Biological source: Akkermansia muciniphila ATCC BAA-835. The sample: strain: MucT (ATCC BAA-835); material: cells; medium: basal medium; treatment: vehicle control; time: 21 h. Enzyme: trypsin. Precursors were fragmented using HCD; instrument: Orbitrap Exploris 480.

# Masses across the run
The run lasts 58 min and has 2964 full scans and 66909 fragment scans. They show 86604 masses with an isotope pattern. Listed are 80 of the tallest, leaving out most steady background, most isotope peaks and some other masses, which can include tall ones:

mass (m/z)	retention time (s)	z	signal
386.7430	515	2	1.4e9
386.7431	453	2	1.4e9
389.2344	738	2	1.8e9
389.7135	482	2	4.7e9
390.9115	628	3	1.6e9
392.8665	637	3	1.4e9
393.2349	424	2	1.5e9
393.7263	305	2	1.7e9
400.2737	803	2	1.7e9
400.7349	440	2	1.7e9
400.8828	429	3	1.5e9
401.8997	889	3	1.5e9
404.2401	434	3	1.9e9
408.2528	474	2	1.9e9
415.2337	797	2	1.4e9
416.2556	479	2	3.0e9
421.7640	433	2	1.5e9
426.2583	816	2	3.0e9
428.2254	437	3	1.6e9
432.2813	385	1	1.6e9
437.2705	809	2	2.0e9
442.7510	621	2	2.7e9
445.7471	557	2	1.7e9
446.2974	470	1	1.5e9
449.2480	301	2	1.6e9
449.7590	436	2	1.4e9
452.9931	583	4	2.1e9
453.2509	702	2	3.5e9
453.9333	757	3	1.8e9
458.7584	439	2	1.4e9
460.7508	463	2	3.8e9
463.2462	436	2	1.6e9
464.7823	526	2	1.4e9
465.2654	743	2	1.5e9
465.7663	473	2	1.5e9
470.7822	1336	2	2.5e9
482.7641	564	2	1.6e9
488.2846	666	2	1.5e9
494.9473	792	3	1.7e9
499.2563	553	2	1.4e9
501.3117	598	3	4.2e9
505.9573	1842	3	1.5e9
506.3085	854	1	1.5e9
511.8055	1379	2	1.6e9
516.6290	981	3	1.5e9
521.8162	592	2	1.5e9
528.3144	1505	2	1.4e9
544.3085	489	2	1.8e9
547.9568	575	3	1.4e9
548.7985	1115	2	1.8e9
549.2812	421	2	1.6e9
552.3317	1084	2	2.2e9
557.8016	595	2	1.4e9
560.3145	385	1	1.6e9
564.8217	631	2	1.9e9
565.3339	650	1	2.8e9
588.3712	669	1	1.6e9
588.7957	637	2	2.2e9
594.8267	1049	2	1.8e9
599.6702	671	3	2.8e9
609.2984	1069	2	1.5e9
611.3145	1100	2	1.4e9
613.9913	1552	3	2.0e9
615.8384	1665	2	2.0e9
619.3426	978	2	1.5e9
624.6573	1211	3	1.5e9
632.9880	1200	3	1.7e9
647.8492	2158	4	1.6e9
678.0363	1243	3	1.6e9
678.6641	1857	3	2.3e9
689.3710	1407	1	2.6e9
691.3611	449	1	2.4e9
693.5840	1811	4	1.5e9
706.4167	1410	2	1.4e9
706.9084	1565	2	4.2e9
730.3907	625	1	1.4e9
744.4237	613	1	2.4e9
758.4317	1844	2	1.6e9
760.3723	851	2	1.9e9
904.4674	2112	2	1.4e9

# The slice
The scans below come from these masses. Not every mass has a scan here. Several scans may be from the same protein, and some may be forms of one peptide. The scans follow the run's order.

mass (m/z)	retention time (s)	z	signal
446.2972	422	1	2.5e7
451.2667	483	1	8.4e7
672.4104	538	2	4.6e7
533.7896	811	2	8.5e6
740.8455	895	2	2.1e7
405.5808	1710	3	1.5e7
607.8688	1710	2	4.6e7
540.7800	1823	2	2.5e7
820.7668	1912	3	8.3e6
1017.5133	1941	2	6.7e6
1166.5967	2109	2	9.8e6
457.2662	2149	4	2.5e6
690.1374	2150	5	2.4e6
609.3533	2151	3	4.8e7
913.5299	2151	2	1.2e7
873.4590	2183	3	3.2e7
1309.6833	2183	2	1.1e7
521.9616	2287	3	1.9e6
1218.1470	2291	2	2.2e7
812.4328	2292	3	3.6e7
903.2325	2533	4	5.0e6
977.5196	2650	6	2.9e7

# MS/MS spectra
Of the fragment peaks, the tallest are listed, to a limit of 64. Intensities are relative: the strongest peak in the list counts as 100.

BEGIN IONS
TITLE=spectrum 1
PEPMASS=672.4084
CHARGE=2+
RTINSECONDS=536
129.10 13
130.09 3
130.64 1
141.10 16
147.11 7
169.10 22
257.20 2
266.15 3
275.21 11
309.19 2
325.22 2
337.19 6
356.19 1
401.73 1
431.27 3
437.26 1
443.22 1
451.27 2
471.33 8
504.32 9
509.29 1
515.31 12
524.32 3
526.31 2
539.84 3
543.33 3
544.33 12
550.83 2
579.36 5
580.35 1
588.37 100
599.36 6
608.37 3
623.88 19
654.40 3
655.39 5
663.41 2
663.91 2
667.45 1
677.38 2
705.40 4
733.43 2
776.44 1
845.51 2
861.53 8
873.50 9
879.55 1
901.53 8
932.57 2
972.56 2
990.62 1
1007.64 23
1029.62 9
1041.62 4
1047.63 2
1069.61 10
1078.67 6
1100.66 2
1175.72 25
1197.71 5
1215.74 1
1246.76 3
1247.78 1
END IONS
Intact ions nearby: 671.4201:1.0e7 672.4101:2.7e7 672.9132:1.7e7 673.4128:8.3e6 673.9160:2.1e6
Fragment assignments: no ion series assigned
Candidates: no confident match

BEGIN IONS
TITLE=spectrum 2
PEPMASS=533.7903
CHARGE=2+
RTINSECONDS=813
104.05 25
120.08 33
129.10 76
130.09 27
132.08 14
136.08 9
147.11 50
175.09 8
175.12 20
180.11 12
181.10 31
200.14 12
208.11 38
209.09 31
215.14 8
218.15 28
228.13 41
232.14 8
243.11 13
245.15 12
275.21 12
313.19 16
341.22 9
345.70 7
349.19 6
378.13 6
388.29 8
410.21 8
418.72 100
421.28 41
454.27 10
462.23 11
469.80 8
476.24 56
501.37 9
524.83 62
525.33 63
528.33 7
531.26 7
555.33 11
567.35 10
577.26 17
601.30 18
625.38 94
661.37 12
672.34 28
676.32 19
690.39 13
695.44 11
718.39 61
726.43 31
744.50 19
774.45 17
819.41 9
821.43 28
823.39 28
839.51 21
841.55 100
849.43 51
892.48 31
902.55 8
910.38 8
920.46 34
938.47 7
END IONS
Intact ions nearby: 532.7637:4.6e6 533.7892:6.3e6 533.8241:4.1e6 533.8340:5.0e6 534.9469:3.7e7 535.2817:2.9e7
Fragment assignments: y1 +K 147.11, y2 +A 218.15, y3 +M 349.19, b5 555.33, b6 +Y 718.39, b7 +M 849.43, b8 +A 920.46, y1-H2O 129.10, y1-NH3 130.09, y2-H2O 200.14, a6 690.39, a7 821.43, a8 892.48, Imm-M 104.05, Imm-Y 136.08
Candidates:
* VRELGYMAK - high, 98%
Protein: GMP synthase (glutamine-hydrolyzing) (Amuc_0738, B2UQ39)
Another precursor seems to contribute: NQFVDTEGR (2+), giving y1 175.12, y2 232.14, b2 243.11, y4 462.23, y5 577.26, y6 676.32, y7 823.39

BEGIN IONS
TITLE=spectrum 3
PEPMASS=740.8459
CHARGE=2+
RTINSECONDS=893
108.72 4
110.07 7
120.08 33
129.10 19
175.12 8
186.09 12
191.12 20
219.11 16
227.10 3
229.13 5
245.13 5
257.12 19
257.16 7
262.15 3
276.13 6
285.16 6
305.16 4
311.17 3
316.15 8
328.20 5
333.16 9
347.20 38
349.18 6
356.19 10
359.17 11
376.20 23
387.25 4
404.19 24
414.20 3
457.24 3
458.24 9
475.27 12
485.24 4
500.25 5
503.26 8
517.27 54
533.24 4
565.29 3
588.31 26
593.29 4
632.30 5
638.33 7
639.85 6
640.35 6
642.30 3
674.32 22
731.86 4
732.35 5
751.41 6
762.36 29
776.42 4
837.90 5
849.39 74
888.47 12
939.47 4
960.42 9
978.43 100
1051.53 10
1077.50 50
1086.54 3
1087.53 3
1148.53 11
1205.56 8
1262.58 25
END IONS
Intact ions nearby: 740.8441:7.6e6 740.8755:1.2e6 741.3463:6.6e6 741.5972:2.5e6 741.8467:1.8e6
Fragment assignments: no ion series assigned
Candidates: no reliable match
Several fragments fit a peptide of similar m/z: SDVKYHLGYAATR (2+), giving y1 175.12, b5 593.29, y6 638.33, y7 751.41, y8 888.47, y9 1051.53

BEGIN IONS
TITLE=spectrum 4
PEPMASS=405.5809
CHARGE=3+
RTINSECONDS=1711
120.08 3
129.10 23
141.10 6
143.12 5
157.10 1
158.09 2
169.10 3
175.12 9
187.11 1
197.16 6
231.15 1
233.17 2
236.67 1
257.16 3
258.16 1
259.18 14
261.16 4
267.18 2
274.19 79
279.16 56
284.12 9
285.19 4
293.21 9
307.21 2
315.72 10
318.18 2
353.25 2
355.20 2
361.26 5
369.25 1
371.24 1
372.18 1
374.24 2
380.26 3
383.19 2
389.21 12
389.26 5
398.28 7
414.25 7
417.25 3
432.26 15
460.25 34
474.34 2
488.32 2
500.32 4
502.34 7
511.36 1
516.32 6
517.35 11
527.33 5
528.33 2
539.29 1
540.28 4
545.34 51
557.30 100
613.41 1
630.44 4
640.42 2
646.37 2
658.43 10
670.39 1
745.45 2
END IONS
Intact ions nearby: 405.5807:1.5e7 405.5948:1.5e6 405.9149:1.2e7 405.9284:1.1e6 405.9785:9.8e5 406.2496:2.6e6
Fragment assignments: y1 +R 175.12, y2 +V 274.19, y3 +D 389.21, y4 +A 460.25, y5 +P 557.30, y5(2+) 279.16, y6 +L 670.39, b2 +GV 157.10, b3 +K 285.19, b4 +F 432.26, b5 +L 545.34, b6 +L 658.43, y1-NH3 158.09, y2-NH3 257.16, y5-H2O 539.29, y5-NH3 540.28, b3-H2O 267.18, b4-H2O 414.25, b5-H2O 527.33, b6-H2O 640.42, a2 129.10, a5 517.35, a6 630.44, int(PA-CO) 141.10, int(PA) 169.10, int(FL-CO) 233.17, int(FL) 261.16, int(PAD) 284.12, int(FLL) 374.24, int(PADV) 383.19, int(VKFL) 488.32, int(KFLL) 502.34, Imm-F 120.08
Candidates:
* GVKFLLPADVR - high, 99%
Protein: Phosphoglycerate kinase (pgk, B2UKW8)

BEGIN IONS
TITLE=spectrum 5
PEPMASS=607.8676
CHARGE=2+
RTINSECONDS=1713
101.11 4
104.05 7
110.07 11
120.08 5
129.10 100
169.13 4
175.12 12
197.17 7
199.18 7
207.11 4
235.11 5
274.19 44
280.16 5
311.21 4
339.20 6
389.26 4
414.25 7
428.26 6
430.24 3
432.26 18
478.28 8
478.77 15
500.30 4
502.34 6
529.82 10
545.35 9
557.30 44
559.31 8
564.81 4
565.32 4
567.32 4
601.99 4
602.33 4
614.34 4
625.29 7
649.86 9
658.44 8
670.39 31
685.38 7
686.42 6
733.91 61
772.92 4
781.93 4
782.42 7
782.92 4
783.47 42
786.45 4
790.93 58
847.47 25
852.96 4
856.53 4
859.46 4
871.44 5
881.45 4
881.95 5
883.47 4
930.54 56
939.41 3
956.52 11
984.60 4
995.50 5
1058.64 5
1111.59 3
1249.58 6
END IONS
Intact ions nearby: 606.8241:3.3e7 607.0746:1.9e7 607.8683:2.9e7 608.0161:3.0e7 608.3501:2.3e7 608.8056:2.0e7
The same neutral mass as scan 4, in a different charge state and at about the same time. The peaks in common include that scan's b4, b5, y1, y2, y5 and y6.
Fragment assignments: y1 +R 175.12, y2 +V 274.19, y5 +PAD 557.30, y6 +L 670.39, y7 +L 783.47, y8 +F 930.54, y9 +K 1058.64, y9(2+) 529.82, b4 432.26, b5 +L 545.35, b4-H2O 414.25, a2 129.10, int(KFL) 389.26, int(KFLL) 502.34, Imm-K 101.11, Imm-F 120.08
Candidates:
* GVKFLLPADVR - high, 99%
Protein: Phosphoglycerate kinase (pgk, B2UKW8)

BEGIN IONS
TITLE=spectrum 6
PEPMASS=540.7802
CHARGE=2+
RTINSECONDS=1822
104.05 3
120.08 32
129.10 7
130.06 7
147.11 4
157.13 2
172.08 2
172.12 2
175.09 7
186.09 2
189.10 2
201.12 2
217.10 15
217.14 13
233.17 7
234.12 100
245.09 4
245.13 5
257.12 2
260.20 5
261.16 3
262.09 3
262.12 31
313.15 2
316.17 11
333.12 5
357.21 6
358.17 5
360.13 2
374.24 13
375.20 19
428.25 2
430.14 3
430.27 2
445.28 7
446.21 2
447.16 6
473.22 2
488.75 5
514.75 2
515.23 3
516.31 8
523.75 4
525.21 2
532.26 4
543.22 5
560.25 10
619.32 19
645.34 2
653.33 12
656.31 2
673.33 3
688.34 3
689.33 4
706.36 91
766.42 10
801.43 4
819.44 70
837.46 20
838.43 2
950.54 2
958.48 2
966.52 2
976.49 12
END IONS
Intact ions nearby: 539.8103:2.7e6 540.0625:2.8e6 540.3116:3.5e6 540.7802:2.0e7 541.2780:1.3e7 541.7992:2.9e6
Fragment assignments: y1 +K 147.11, y2 +L 260.20, y3 +N 374.24, y4 +A 445.28, y5 +A 516.31, y6 +C 619.32, y7 +S 706.36, y8 +L 819.44, b2 +NF 262.12, b3 +L 375.20, y1-H2O 129.10, y4-NH3 428.25, y7-H2O 688.34, y7-NH3 689.33, y8-H2O 801.43, b2-NH3 245.09, b3-NH3 358.17, a2 234.12, int(AN) 186.09, int(LS) 201.12, int(FL-CO) 233.17, int(AAN) 257.12, int(FL) 261.16, int(SCA) 262.09, int(SCAA) 333.12, int(CAAN) 360.13, Imm-F 120.08
Candidates:
* NFLSCAANLK - high, 99%
Protein: GMP synthase (glutamine-hydrolyzing) (Amuc_0738, B2UQ39)

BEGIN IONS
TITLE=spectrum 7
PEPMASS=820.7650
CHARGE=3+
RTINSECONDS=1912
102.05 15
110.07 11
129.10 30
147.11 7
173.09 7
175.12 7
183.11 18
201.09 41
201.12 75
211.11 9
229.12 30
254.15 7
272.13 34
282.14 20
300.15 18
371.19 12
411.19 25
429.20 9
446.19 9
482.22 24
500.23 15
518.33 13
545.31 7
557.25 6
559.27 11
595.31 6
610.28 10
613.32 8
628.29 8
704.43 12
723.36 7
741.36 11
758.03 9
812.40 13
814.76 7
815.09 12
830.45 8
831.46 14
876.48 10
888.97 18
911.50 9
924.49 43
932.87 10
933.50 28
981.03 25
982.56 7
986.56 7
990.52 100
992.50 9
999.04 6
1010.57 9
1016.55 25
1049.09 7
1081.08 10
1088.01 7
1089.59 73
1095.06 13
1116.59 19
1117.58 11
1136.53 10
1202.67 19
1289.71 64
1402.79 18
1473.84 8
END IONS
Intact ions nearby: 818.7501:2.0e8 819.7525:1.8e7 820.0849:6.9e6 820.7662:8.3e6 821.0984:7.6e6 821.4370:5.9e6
Fragment assignments: y1 +K 147.11, y5 518.33, y7 +SV 704.43, y9 +GD 876.48, y10 +G 933.50, y11 +G 990.52, y12 +V 1089.59, y13 +I 1202.67, y14 +S 1289.71, y15 +I 1402.79, y18(2+) +STA 831.46, y19(2+) +D 888.97, y20(2+) +A 924.49, y21(2+) +L 981.03, y22(2+) +A 1016.55, y23(2+) +E 1081.08, y24(2+) +A 1116.59, b2 +EV 229.12, b3 +A 300.15, b4 +E 429.20, b5 +A 500.23, b6 +L 613.32, y1-H2O 129.10, b2-H2O 211.11, b3-H2O 282.14, b4-H2O 411.19, b5-H2O 482.22, b6-H2O 595.31, a1 102.05, a2 201.12, precursor-H2O(3+) 814.76, precursor-NH3(3+) 815.09, int(TA) 173.09, int(AE) 201.09, int(AEA) 272.13, int(VAEA) 371.19
Candidates:
* EVAEALADSTAISIVGGGDSVTAAKK - high, 99%
Protein: Phosphoglycerate kinase (pgk, B2UKW8)

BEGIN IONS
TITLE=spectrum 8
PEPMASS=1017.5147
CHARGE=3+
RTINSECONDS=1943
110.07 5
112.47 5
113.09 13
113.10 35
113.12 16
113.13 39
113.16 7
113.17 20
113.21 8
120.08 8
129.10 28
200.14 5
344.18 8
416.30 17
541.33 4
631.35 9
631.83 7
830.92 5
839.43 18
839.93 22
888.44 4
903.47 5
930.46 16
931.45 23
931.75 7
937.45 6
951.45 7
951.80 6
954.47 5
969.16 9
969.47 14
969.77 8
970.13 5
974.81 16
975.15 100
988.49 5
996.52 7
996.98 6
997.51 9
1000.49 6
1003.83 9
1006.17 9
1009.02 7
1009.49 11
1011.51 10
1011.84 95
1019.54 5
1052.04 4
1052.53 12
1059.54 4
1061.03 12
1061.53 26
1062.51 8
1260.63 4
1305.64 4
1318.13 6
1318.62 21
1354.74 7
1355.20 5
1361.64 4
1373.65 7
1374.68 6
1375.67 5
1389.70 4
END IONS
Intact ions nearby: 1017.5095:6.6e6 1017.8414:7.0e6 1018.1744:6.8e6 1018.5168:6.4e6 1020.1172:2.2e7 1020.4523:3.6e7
Fragment assignments: no ion series assigned
Candidates: none found

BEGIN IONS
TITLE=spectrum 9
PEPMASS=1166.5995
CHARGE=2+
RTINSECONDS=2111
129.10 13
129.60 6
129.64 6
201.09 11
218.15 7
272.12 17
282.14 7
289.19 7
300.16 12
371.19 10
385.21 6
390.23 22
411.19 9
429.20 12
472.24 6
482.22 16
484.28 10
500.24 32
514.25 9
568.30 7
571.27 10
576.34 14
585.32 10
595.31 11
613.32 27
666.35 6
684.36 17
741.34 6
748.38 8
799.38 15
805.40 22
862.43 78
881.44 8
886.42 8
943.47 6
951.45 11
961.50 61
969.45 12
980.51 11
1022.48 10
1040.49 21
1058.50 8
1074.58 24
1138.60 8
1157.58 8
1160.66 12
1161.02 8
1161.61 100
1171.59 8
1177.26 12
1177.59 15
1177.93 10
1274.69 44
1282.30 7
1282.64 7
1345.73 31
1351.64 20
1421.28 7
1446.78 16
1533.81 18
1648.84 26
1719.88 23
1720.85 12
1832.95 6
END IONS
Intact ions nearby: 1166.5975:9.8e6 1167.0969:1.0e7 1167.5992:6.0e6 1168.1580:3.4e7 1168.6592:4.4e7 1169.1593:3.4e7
Relative to scan 7, this peptide measures about 128.09 Da lighter. Recurring here: scan 7's b3, b4, b5 and b6. Moved by the same mass: scan 7's y5 to 390.23 (y4 here), y7 to 576.34 (y6 here), y9 to 748.38 (y8 here), y10 to 805.40 (y9 here), y11 to 862.43 (y10 here).
Fragment assignments: y2 +AK 218.15, y3 +A 289.19, y4 +T 390.23, y6 +SV 576.34, y8 +GD 748.38, y9 +G 805.40, y10 +G 862.43, y11 +V 961.50, y12 +I 1074.58, y13 +S 1161.61, y14 +I 1274.69, y15 +A 1345.73, y16 +T 1446.78, y17 +S 1533.81, y18 +D 1648.84, y19 +A 1719.88, y20 +L 1832.95, b3 +EVA 300.16, b4 +E 429.20, b5 +A 500.24, b6 +L 613.32, b7 +A 684.36, b8 +D 799.38, b9 +S 886.42, b11 +TA 1058.50, b12 +I 1171.59, y1-H2O 129.10, b3-H2O 282.14, b4-H2O 411.19, b5-H2O 482.22, b6-H2O 595.31, b7-H2O 666.35, b10-H2O 969.45, b11-H2O 1040.49, a5 472.24, int(AE) 201.09, int(AEA) 272.12, int(VAEA) 371.19, int(AEAL) 385.21
Candidates:
* EVAEALADSTAISIVGGGDSVTAAK - high, 99%
Protein: Phosphoglycerate kinase (pgk, B2UKW8)

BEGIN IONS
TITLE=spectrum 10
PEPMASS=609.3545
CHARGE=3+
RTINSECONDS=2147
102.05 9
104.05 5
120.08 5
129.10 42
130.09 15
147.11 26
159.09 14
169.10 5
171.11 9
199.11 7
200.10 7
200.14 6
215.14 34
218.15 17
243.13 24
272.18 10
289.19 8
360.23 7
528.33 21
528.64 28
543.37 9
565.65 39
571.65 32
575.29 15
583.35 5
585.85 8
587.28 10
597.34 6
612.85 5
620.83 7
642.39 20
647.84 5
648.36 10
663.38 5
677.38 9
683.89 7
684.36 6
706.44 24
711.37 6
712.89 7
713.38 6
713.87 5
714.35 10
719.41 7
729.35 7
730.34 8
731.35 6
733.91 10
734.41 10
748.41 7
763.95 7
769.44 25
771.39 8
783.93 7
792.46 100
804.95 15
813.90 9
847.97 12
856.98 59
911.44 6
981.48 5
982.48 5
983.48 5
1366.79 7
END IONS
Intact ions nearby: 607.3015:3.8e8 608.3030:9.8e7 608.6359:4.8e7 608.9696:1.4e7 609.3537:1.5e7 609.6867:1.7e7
Fragment assignments: y1 +K 147.11, y2 +A 218.15, y3 +A 289.19, y4 +A 360.23, y10(2+) 528.33, y11(2+) +D 585.85, y12(2+) +L 642.39, y13(2+) +K 706.44, y14(2+) +D 763.95, y15(2+) +G 792.46, y15(3+) 528.64, y16(2+) +E 856.98, y16(3+) 571.65, b2 +IE 243.13, b7 771.39, b11(2+) 620.83, b12(2+) +I 677.38, b13(2+) +L 733.91, b14(2+) +A 769.44, b15(2+) +A 804.95, y1-H2O 129.10, y1-NH3 130.09, y2-H2O 200.14, y16-H2O(2+) 847.97, a2 215.14, Imm-E 102.05, b13(2+) iso1 734.41
Candidates:
* IEGDKLDLAREILAAAK - high, 99%
Protein: Phosphoglycerate kinase (pgk, B2UKW8)

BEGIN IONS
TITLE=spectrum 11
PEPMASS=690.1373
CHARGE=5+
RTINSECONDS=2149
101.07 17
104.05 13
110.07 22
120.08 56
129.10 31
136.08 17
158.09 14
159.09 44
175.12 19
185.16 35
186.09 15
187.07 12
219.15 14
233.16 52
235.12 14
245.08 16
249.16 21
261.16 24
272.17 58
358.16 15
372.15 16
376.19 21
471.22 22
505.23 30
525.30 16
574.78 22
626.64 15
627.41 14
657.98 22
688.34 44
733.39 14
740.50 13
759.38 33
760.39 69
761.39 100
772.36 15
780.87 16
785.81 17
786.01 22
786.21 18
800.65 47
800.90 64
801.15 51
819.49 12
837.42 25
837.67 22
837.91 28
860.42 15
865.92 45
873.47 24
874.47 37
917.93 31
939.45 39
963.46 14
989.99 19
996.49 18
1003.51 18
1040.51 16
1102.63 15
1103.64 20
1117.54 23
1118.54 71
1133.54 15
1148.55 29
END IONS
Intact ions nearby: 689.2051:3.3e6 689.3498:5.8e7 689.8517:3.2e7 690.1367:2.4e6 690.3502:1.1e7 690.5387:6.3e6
Fragment assignments: y1 +R 175.12, y10 1148.55, y10(2+) 574.78, y13(2+) +QFH 780.87, y14(2+) +I 837.42, y15(2+) +G 865.92, y16(2+) +F 939.45, y16(3+) 626.64, y17(2+) +T 989.99, y18(2+) +T 1040.51, y20(2+) +GE 1133.54, b2 +NA 186.09, b4 +EG 372.15, b5 +V 471.22, y13-NH3(2+) 772.36, a2 158.09, int(PVSLQ) 525.30, Imm-Q 101.07, Imm-H 110.07, Imm-F 120.08, Imm-W 159.09
Candidates:
* NAEGVPVSLQWGETTFGIQFHPEVTHSHEGR - fairly high, 90%
Protein: GMP synthase (glutamine-hydrolyzing) (Amuc_0738, B2UQ39)
Another precursor seems to contribute: LFDEIAPLCAER (2+), giving b2 261.16, b3 376.19, b4 505.23, y6 688.34, y7 759.38

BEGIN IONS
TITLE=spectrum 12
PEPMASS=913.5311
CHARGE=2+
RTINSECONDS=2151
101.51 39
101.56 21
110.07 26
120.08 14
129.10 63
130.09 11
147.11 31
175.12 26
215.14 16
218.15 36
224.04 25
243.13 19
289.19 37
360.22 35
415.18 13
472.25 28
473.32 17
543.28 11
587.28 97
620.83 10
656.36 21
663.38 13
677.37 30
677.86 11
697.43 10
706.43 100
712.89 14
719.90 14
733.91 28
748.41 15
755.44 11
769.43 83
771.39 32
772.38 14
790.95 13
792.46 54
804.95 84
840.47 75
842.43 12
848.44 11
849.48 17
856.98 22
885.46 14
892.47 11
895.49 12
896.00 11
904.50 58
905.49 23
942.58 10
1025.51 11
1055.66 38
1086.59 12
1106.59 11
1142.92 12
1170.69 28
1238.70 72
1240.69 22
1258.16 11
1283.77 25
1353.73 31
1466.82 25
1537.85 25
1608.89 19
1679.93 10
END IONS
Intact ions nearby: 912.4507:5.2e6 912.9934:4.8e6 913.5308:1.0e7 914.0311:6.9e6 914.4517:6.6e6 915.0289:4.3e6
The same neutral mass as scan 10, in a different charge state and at about the same time. Recurring here: scan 10's b15(2+), y1, y2, y3, y4, y13(2+), y15(2+) and y16(2+).
Fragment assignments: y1 +K 147.11, y2 +A 218.15, y3 +A 289.19, y4 +A 360.22, y9 942.58, y10 +L 1055.66, y11 +D 1170.69, y12 +L 1283.77, y13(2+) +K 706.43, y15(2+) +GD 792.46, y16(2+) +E 856.98, b2 +IE 243.13, b4 +GD 415.18, b5 +K 543.28, b6 +L 656.36, b7 +D 771.39, b11(2+) 620.83, b12 +I 1353.73, b12(2+) 677.37, b13 +L 1466.82, b13(2+) 733.91, b14 +A 1537.85, b14(2+) 769.43, b15 +A 1608.89, b15(2+) 804.95, b16 +A 1679.93, b16(2+) 840.47, y1-H2O 129.10, y1-NH3 130.09, y14-NH3(2+) 755.44, a2 215.14
Candidates:
* IEGDKLDLAREILAAAK - fairly high, 90%
Protein: Phosphoglycerate kinase (pgk, B2UKW8)

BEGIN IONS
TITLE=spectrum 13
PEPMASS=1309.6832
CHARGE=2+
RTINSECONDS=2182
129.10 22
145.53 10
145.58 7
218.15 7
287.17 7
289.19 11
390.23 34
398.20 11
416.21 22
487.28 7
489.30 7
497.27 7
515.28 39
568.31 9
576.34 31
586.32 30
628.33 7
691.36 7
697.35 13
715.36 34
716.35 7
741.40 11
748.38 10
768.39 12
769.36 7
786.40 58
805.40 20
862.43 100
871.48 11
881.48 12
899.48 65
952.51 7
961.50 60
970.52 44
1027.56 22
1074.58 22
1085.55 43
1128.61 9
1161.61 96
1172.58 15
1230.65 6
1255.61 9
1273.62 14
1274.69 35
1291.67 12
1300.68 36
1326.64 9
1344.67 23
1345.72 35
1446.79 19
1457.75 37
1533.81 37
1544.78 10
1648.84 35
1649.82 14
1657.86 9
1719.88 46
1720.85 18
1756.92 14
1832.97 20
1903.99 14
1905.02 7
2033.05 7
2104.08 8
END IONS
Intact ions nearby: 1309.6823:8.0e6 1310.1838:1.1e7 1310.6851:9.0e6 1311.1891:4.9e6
Against scan 9, the neutral mass is about 286.17 Da heavier. Recurring here: scan 9's y12, y13, y14, y16, y17, y18, y19 and y20. Shifted by that mass: that scan's b3 to 586.32 (b6 here), b4 to 715.36 (b7 here), b5 to 786.40 (b8 here), b6 to 899.48 (b9 here), b7 to 970.52 (b10 here).
Fragment assignments: y2 +AK 218.15, y3 +A 289.19, y4 +T 390.23, y5 +V 489.30, y6 +S 576.34, y7 +D 691.36, y8 +G 748.38, y9 +G 805.40, y10 +G 862.43, y11 +V 961.50, y12 +I 1074.58, y13 +S 1161.61, y14 +I 1274.69, y16 +TA 1446.79, y17 +S 1533.81, y18 +D 1648.84, y19 +A 1719.88, y20 +L 1832.97, y21 +A 1903.99, y21(2+) 952.51, y22 +E 2033.05, y23 +A 2104.08, y26(2+) +KEV 1230.65, b3 +GTK 287.17, b4 +E 416.21, b5 +V 515.28, b6 +A 586.32, b7 +E 715.36, b8 +A 786.40, b9 +L 899.48, b10 +A 970.52, b11 +D 1085.55, b12 +S 1172.58, b13 +T 1273.62, b14 +A 1344.67, b15 +I 1457.75, b16 +S 1544.78, b17 +I 1657.86, b18 +V 1756.92, y1-H2O 129.10, b4-H2O 398.20, b5-H2O 497.27, b6-H2O 568.31, b7-H2O 697.35, b8-H2O 768.39, b8-NH3 769.36, b9-H2O 881.48, b13-H2O 1255.61, b14-H2O 1326.64, a9 871.48, precursor-H2O(2+) 1300.68
Candidates:
* GTKEVAEALADSTAISIVGGGDSVTAAK - high, 99%
Protein: Phosphoglycerate kinase (pgk, B2UKW8)

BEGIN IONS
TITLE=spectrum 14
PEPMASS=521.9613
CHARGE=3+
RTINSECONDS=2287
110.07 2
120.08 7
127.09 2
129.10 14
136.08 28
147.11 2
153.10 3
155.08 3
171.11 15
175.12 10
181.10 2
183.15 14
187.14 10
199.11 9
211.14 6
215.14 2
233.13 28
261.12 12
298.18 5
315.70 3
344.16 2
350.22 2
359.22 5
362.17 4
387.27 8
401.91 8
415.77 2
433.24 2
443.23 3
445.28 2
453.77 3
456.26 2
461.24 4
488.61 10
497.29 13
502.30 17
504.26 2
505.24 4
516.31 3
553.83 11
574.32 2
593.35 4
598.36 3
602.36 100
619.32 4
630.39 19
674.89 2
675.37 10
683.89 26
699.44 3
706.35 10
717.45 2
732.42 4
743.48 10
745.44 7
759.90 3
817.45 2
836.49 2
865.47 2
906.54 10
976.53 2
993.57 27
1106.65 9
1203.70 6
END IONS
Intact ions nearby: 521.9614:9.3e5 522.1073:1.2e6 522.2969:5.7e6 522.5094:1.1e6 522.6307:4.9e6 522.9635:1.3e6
Relative to scan 6, this peptide measures about 483.32 Da heavier. Shared peaks include scan 6's y1, y4, y5, y6 and y7. Shifted by that mass: that scan's b2 to 745.44 (b6 here).
Fragment assignments: y1 +K 147.11, y4 +ANL 445.28, y5 +A 516.31, y6 +C 619.32, y7 +S 706.35, y12(2+) 675.37, b2 +TI 215.14, b5 +LRN 598.36, b6 +F 745.44, y1-H2O 129.10, a2 187.14, Imm-F 120.08
Candidates:
* TILRNFLSCAANLK - fairly high, 90%
Protein: GMP synthase (glutamine-hydrolyzing) (Amuc_0738, B2UQ39)
Another precursor seems to contribute: TPYPLSYLKDVIR (3+), giving y1 175.12, b2 199.11, b3 362.17, y3 387.27, y4 502.30, y5 630.39, y6 743.48, y7 906.54, y8 993.57, y9 1106.65, y10 1203.70

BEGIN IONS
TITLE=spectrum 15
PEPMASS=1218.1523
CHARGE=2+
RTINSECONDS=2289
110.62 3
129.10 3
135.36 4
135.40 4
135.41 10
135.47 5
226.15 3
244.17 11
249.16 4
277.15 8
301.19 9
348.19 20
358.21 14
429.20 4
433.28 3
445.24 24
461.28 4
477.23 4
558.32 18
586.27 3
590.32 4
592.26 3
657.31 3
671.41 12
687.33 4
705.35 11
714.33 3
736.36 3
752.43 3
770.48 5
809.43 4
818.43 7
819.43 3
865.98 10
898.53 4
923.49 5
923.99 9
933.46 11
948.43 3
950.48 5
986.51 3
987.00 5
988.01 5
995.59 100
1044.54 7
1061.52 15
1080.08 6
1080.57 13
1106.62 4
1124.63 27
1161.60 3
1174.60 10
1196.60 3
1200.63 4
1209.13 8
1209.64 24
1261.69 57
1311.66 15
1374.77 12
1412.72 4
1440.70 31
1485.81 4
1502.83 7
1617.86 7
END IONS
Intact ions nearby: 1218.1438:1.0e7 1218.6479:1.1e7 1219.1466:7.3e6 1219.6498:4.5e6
Fragment assignments: y2 +PK 244.17, y3 +G 301.19, y4 +G 358.21, y5 +S 445.24, y6 +L 558.32, y7 +I 671.41, y8 +V 770.48, y10 +GA 898.53, y11 +P 995.59, y12 +E 1124.63, y13 +H 1261.69, y14 +I 1374.77, y15 +Q 1502.83, y16 +D 1617.86, y16(2+) 809.43, y17(2+) +L 865.98, y18(2+) +D 923.49, y19(2+) +E 988.01, y20(2+) +L 1044.54, y21(2+) +A 1080.08, y22(2+) +Y 1161.60, b2 +LY 277.15, b3 +A 348.19, b4 +L 461.28, b5 +E 590.32, b6 +D 705.35, b7 +L 818.43, b8 +D 933.46, b9 +Q 1061.52, b10 +I 1174.60, b11 +H 1311.66, b12 +E 1440.70, y1-H2O 129.10, y2-H2O 226.15, y12-H2O 1106.62, y15-NH3 1485.81, b6-H2O 687.33, a2 249.16, a4 433.28, precursor-H2O(2+) 1209.13, precursor-NH3(2+) 1209.64, int(ALED) 429.20, int(YALE) 477.23, y18(2+) iso1 923.99
Candidates:
* LYALEDLDQIHEPGAVILSGGPK - high, 99%
Protein: GMP synthase (glutamine-hydrolyzing) (Amuc_0738, B2UQ39)

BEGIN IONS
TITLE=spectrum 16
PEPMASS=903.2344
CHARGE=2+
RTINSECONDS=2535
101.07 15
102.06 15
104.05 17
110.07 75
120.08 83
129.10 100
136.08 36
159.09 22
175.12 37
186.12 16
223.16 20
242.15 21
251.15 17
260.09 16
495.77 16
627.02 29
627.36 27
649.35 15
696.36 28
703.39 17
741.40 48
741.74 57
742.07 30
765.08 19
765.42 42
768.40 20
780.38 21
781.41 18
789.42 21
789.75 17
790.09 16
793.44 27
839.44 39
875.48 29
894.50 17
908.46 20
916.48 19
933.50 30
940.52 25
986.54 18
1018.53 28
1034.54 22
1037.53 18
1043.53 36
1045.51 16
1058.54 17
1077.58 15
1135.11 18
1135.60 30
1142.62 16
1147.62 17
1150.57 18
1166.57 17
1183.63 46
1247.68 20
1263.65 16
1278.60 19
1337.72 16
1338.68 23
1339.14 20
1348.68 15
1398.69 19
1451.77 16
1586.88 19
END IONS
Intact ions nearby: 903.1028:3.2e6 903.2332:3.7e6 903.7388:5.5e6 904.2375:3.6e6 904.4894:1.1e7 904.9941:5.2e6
Fragment assignments: no ion series assigned
Candidates: unassigned

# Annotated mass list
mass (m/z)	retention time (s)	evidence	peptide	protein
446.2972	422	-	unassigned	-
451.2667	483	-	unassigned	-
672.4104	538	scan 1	unassigned	-
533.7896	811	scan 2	VRELGYMAK	GMP synthase (glutamine-hydrolyzing) (B2UQ39)
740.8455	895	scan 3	unassigned	-
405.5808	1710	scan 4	GVKFLLPADVR	pgk
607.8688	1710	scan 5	GVKFLLPADVR	pgk
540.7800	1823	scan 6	NFLSCAANLK	GMP synthase (glutamine-hydrolyzing) (B2UQ39)
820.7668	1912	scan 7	EVAEALADSTAISIVGGGDSVTAAKK	pgk
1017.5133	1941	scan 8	unassigned	-
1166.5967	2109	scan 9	EVAEALADSTAISIVGGGDSVTAAK	pgk
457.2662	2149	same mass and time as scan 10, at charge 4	IEGDKLDLAREILAAAK	pgk
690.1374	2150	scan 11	NAEGVPVSLQWGETTFGIQFHPEVTHSHEGR	GMP synthase (glutamine-hydrolyzing) (B2UQ39)
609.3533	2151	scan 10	IEGDKLDLAREILAAAK	pgk
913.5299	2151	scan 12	IEGDKLDLAREILAAAK	pgk
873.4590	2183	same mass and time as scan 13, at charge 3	GTKEVAEALADSTAISIVGGGDSVTAAK	pgk
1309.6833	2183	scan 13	GTKEVAEALADSTAISIVGGGDSVTAAK	pgk
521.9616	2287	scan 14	TILRNFLSCAANLK	GMP synthase (glutamine-hydrolyzing) (B2UQ39)
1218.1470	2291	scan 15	LYALEDLDQIHEPGAVILSGGPK	GMP synthase (glutamine-hydrolyzing) (B2UQ39)
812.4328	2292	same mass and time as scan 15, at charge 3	LYALEDLDQIHEPGAVILSGGPK	GMP synthase (glutamine-hydrolyzing) (B2UQ39)
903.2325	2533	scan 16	unassigned	-
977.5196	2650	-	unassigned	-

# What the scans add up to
- Scans 2, 6, 11, 14 and 15: 5 peptides of GMP synthase (glutamine-hydrolyzing) (Amuc_0738, B2UQ39). These scans cover residues 24-55 and 147-191 of its 507 residues.
- Scans 4, 5, 7, 9, 10, 12 and 13: 5 peptides of Phosphoglycerate kinase (pgk, B2UKW8). These scans cover residues 239-255, 258-268 and 335-363 of its 403 residues.